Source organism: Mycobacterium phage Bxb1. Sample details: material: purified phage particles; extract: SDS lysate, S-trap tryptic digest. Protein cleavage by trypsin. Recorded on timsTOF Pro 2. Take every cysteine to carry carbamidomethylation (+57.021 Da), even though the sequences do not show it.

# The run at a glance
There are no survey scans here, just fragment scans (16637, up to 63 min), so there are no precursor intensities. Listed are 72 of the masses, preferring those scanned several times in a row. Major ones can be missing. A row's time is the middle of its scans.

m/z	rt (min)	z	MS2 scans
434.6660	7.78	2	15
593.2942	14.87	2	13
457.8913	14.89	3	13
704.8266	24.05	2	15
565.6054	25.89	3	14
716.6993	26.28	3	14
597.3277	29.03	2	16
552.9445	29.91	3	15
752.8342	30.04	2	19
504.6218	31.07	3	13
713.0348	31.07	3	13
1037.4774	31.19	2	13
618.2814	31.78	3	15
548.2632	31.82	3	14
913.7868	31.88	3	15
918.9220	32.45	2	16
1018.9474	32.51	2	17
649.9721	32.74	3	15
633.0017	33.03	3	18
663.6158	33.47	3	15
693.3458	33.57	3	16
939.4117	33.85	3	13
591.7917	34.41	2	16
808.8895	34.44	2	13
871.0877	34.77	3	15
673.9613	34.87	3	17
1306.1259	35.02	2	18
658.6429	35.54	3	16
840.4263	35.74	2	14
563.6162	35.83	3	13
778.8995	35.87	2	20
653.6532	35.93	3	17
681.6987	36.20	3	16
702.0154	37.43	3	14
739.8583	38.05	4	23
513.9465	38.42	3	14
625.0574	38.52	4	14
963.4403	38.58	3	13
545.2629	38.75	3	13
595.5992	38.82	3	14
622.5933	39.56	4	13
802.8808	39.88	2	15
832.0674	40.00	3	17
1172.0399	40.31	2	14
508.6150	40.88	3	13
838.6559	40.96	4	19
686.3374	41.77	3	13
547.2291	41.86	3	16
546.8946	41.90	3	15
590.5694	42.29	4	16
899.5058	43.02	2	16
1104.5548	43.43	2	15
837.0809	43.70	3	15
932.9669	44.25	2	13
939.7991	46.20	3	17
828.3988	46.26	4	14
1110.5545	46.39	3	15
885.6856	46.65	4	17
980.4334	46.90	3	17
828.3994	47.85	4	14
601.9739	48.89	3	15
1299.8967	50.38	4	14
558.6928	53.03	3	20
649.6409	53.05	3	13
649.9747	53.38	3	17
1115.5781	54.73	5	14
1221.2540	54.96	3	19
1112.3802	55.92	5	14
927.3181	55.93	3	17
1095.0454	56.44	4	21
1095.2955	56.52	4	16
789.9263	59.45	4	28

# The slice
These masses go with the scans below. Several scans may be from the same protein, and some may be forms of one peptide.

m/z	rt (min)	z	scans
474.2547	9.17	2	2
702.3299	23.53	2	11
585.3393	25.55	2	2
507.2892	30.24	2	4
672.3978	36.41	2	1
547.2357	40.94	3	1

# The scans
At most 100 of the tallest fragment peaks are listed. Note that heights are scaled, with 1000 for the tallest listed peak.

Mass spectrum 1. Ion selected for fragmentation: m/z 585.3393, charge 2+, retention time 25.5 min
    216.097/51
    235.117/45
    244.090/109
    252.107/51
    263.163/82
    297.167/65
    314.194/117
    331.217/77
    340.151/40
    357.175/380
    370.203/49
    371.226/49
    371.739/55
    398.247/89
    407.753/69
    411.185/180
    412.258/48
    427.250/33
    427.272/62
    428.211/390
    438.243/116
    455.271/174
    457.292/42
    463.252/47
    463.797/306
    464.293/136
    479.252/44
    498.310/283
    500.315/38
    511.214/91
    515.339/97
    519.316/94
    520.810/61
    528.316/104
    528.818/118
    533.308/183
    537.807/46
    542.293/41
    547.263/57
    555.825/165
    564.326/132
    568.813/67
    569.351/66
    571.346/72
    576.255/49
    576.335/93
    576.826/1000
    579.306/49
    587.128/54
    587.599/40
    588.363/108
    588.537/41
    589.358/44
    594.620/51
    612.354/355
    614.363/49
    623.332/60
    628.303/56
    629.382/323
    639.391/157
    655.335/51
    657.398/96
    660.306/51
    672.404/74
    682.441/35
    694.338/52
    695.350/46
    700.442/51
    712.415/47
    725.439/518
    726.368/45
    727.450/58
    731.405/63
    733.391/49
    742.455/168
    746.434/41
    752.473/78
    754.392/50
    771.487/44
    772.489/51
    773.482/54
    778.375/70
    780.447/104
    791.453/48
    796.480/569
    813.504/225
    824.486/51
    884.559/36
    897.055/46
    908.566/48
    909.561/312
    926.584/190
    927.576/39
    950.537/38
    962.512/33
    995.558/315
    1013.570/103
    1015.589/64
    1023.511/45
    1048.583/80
Assignments: y2 = 331.22; y4 = 515.34; y5 = 629.38; y6 = 742.46; y6²⁺ = 371.74; y7 = 813.50; y8 = 926.58; y8²⁺ = 463.80; y9²⁺ = 528.32; b2 = 244.09; b3 = 357.18; b4 = 428.21; b6 = 655.34; b7 = 726.37; b9 = 995.56; y2-NH3 = 314.19; y3-NH3 = 427.27; y4-NH3 = 498.31; y5-NH3 = 612.35; y6-NH3 = 725.44; y7-NH3 = 796.48; y8-NH3 = 909.56; y9-H2O²⁺ = 519.32; b3-NH3 = 340.15; b4-NH3 = 411.19; a2 = 216.10; parent-H2O²⁺ = 576.34; parent-NH3²⁺ = 576.83; int. AINA = 370.20; int. ELAI = 427.25; int. NALR = 455.27; y9²⁺ M+1 = 528.82
Rank 1: NELAINALRR (very strong)

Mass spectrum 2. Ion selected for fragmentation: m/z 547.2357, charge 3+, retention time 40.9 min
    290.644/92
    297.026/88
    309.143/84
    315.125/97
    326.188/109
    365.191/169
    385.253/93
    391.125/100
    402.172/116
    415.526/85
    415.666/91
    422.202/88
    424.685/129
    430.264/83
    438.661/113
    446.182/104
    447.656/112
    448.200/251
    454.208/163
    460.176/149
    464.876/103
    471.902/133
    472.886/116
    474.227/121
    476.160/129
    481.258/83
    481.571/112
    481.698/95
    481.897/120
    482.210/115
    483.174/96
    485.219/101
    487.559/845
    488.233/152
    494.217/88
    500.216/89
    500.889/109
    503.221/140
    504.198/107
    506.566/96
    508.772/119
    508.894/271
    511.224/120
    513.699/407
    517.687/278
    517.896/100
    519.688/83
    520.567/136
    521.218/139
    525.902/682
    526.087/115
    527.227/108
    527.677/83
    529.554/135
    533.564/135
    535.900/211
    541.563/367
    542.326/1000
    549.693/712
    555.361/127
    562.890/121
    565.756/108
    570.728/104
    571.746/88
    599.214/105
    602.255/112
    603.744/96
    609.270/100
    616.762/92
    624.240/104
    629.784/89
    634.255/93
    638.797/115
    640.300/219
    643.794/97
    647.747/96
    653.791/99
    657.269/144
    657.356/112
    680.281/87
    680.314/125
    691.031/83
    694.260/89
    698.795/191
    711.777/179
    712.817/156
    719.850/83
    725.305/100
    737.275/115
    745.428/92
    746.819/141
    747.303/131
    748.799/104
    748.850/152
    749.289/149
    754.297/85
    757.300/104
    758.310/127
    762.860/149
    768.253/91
Assignments: no assignments
Rank 1: unassigned

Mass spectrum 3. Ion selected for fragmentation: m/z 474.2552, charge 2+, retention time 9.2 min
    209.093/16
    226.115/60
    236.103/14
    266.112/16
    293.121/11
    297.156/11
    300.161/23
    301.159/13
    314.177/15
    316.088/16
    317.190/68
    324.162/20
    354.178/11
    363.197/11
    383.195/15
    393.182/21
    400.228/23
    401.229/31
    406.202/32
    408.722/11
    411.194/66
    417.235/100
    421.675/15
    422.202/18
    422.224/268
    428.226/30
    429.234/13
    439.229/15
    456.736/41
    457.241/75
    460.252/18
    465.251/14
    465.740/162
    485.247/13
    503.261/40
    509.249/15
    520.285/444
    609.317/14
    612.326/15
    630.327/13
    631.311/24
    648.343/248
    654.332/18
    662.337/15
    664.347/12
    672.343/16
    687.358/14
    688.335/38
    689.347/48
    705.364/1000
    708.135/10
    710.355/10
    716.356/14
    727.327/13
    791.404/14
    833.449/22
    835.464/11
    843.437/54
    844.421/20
Assignments: y4 = 520.29; y5 = 648.34; y6 = 705.36; y7 = 833.45; y7²⁺ = 417.24; b3 = 300.16; b4 = 428.23; b6 = 672.34; y3-NH3 = 406.20; y4-NH3 = 503.26; y5-H2O = 630.33; y5-NH3 = 631.31; y6-H2O = 687.36; y6-NH3 = 688.34; y7-NH3²⁺ = 408.72; b2-NH3 = 226.12; b4-NH3 = 411.19; b6-H2O = 654.33; a4 = 400.23; parent-H2O²⁺ = 465.25; parent-NH3²⁺ = 465.74
Rank 1: NKGQPFTR (very strong)

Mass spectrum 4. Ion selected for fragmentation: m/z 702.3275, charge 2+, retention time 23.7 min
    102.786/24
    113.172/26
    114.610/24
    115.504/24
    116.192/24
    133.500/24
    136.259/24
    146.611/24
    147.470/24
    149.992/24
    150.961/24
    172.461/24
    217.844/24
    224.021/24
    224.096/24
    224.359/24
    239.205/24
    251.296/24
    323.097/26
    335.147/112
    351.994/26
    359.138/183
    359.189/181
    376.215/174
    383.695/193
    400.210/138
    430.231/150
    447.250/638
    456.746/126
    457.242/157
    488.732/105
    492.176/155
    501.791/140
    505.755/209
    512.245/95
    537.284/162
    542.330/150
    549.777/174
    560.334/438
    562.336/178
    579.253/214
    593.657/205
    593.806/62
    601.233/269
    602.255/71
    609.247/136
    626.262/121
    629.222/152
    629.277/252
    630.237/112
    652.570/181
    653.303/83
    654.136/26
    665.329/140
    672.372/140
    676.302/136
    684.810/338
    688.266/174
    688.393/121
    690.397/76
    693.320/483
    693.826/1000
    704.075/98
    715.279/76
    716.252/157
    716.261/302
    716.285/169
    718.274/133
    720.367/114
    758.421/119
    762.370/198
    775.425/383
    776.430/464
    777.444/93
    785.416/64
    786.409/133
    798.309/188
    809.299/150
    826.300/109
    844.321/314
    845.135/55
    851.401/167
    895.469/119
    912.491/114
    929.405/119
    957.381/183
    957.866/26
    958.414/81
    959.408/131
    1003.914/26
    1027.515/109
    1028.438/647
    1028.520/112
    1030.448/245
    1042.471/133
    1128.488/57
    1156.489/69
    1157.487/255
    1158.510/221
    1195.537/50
Assignments: no assignments
Rank 1: none found

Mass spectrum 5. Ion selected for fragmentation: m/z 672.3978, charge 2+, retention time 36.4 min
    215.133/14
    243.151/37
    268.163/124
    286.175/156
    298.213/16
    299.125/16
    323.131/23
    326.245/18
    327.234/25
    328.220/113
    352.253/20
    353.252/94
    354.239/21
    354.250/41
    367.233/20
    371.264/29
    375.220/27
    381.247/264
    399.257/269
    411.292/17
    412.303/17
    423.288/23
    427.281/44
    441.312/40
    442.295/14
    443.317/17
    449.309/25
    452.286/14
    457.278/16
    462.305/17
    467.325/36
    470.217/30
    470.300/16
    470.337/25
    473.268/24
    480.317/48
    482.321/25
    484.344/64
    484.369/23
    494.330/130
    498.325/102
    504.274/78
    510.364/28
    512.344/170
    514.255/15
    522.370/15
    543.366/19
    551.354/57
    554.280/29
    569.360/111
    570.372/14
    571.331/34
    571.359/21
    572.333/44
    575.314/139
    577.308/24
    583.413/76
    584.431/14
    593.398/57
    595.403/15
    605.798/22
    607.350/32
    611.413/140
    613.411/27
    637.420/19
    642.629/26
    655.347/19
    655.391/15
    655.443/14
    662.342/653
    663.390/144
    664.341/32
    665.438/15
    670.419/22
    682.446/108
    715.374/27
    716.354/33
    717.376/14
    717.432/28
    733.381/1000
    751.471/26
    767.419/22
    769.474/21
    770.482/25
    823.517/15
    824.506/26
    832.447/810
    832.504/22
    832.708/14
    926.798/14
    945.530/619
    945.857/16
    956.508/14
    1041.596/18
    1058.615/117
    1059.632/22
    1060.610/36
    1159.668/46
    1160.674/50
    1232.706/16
Assignments: y4 = 504.27; y5 = 575.31; y6 = 662.34; y7 = 733.38; y8 = 832.45; y9 = 945.53; y9²⁺ = 473.27; y10 = 1058.62; y11 = 1159.67; b3 = 286.18; b4 = 399.26; b5 = 512.34; b6 = 611.41; b7 = 682.45; b8 = 769.47; y7-H2O = 715.37; y7-NH3 = 716.35; y10-NH3 = 1041.60; y11-H2O²⁺ = 571.33; b3-H2O = 268.16; b4-H2O = 381.25; b5-H2O = 494.33; b6-H2O = 593.40; b8-H2O = 751.47; a4 = 371.26; a5 = 484.34; a6 = 583.41; parent-H2O²⁺ = 663.39; int. ILV = 326.25; int. TIL = 328.22; y11 M+1 = 1160.67
Rank 1: IATILVASAETVR (moderate)

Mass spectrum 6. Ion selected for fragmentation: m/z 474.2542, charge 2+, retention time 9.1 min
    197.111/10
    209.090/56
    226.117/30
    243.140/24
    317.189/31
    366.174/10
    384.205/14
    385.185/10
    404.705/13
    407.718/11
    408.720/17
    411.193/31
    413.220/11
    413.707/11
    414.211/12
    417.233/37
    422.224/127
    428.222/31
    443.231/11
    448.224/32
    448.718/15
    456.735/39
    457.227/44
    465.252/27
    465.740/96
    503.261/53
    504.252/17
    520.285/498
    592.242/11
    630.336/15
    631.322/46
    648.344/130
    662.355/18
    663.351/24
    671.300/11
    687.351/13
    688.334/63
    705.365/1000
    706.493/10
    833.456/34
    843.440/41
The same precursor as scan 3 and at about the same time. The peaks in common include scan 3's b4, y4, y5, y6, y7 and y7²⁺.
Assignments: y4 = 520.29; y5 = 648.34; y6 = 705.37; y7 = 833.46; y7²⁺ = 417.23; b4 = 428.22; y4-NH3 = 503.26; y5-H2O = 630.34; y5-NH3 = 631.32; y6-H2O = 687.35; y6-NH3 = 688.33; y7-NH3²⁺ = 408.72; b2-NH3 = 226.12; b4-NH3 = 411.19; parent-H2O²⁺ = 465.25; parent-NH3²⁺ = 465.74
Rank 1: NKGQPFTR (very strong)

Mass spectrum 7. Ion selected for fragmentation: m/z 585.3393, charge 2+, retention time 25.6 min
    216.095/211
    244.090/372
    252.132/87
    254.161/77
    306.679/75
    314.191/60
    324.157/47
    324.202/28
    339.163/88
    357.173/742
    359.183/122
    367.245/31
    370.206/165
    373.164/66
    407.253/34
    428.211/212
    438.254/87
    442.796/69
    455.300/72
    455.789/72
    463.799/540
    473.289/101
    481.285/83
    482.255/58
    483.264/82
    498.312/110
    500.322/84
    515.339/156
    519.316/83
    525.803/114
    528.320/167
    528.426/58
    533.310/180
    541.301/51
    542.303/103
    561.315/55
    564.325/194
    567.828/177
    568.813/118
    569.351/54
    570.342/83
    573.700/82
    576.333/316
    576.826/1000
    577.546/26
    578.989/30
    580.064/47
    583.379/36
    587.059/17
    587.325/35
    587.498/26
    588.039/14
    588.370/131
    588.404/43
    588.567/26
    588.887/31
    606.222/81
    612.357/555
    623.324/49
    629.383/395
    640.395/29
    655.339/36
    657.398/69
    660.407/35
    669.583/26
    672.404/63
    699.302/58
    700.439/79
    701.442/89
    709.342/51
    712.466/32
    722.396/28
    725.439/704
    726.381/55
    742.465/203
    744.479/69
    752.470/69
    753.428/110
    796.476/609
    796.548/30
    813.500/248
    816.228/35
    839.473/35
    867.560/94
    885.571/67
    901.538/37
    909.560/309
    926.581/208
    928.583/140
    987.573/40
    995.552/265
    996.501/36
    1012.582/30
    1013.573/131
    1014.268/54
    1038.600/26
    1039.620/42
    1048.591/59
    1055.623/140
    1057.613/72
Same precursor as scan 1 and at about the same time. Shared peaks include that scan's b9, y4, y5, y6, y7, y8, y8²⁺ and y9²⁺.
Assignments: y4 = 515.34; y5 = 629.38; y6 = 742.47; y7 = 813.50; y7²⁺ = 407.25; y8 = 926.58; y8²⁺ = 463.80; y9 = 1055.62; y9²⁺ = 528.32; b2 = 244.09; b3 = 357.17; b4 = 428.21; b5 = 541.30; b6 = 655.34; b7 = 726.38; b8 = 839.47; b9 = 995.55; y2-NH3 = 314.19; y4-NH3 = 498.31; y5-NH3 = 612.36; y5-NH3²⁺ = 306.68; y6-NH3 = 725.44; y7-NH3 = 796.48; y8-NH3 = 909.56; y9-NH3 = 1038.60; y9-H2O²⁺ = 519.32; b3-H2O = 339.16; b7-NH3 = 709.34; a2 = 216.10; parent-H2O²⁺ = 576.33; parent-NH3²⁺ = 576.83; int. AINA = 370.21
Rank 1: NELAINALRR (very strong)

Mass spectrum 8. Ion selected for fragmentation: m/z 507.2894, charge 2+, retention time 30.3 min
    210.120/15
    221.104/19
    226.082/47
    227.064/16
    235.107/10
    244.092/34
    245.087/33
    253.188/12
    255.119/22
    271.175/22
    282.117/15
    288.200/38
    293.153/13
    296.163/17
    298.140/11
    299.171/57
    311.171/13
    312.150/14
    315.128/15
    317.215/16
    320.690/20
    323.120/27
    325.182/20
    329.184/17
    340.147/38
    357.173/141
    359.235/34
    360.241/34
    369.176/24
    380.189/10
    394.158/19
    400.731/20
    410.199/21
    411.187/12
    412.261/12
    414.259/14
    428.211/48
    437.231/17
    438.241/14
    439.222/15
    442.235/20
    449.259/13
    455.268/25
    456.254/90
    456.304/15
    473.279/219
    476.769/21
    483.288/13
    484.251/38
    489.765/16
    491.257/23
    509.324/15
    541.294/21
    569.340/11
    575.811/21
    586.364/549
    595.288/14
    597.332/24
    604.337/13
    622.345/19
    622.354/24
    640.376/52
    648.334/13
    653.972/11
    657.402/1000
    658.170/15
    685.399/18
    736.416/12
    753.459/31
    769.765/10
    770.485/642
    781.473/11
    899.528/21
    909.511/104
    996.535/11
Against scan 1, the neutral mass is about 156.10 Da lighter. Recurring here: scan 1's b2, b3 and b4. Moved by the same mass: scan 1's y4 to 359.24 (y3 here), y5 to 473.28 (y4 here), y6 to 586.36 (y5 here), y7 to 657.40 (y6 here), y8 to 770.49 (y7 here).
Assignments: y2 = 288.20; y3 = 359.24; y4 = 473.28; y5 = 586.36; y6 = 657.40; y7 = 770.49; y8 = 899.53; b2 = 244.09; b3 = 357.17; b4 = 428.21; b5 = 541.29; y2-NH3 = 271.18; y4-H2O = 455.27; y4-NH3 = 456.25; y5-NH3 = 569.34; y6-NH3 = 640.38; y6-NH3²⁺ = 320.69; y7-NH3 = 753.46; b2-H2O = 226.08; b2-NH3 = 227.06; b3-NH3 = 340.15; b4-H2O = 410.20; b4-NH3 = 411.19; a3 = 329.18; int. AIN = 299.17
Rank 1: NELAINALR (very strong)

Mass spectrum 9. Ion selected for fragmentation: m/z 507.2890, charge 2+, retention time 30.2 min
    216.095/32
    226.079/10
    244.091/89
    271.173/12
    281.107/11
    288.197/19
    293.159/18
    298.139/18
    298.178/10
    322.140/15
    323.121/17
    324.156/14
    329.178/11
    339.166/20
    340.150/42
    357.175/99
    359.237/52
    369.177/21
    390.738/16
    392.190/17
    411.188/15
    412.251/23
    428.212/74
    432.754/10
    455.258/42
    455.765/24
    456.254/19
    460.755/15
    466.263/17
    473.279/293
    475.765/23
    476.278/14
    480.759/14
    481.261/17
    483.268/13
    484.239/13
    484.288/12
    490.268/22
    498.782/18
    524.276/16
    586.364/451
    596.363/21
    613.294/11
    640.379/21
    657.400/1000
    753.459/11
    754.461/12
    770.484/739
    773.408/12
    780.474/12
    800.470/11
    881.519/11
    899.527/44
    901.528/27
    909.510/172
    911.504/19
Same precursor as scan 8 and at about the same time. Shared peaks include that scan's b3, b4, y3, y4, y5, y6, y7 and y8.
Assignments: y3 = 359.24; y4 = 473.28; y5 = 586.36; y6 = 657.40; y7 = 770.48; y8 = 899.53; b2 = 244.09; b3 = 357.18; b4 = 428.21; y2-NH3 = 271.17; y4-NH3 = 456.25; y6-NH3 = 640.38; y7-NH3 = 753.46; y8-H2O = 881.52; b2-H2O = 226.08; b3-H2O = 339.17; b3-NH3 = 340.15; b4-NH3 = 411.19; a2 = 216.10; a3 = 329.18; int. LAIN = 412.25
Rank 1: NELAINALR (very strong)

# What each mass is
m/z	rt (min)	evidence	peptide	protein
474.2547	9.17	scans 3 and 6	NKGQPFTR	Capsid maturation protease (Q9B0A9)
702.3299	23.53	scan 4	unknown	-
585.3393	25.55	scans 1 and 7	NELAINALRR	Capsid maturation protease (Q9B0A9)
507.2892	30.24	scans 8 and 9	NELAINALR	Capsid maturation protease (Q9B0A9)
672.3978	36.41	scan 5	IATILVASAETVR (uncertain)	-
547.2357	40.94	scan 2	unknown	-

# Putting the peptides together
- Scans 1, 3, 6, 7, 8 and 9: 3 peptides of Capsid maturation protease (12, Q9B0A9). These scans cover residues 260-277 of its 294 residues.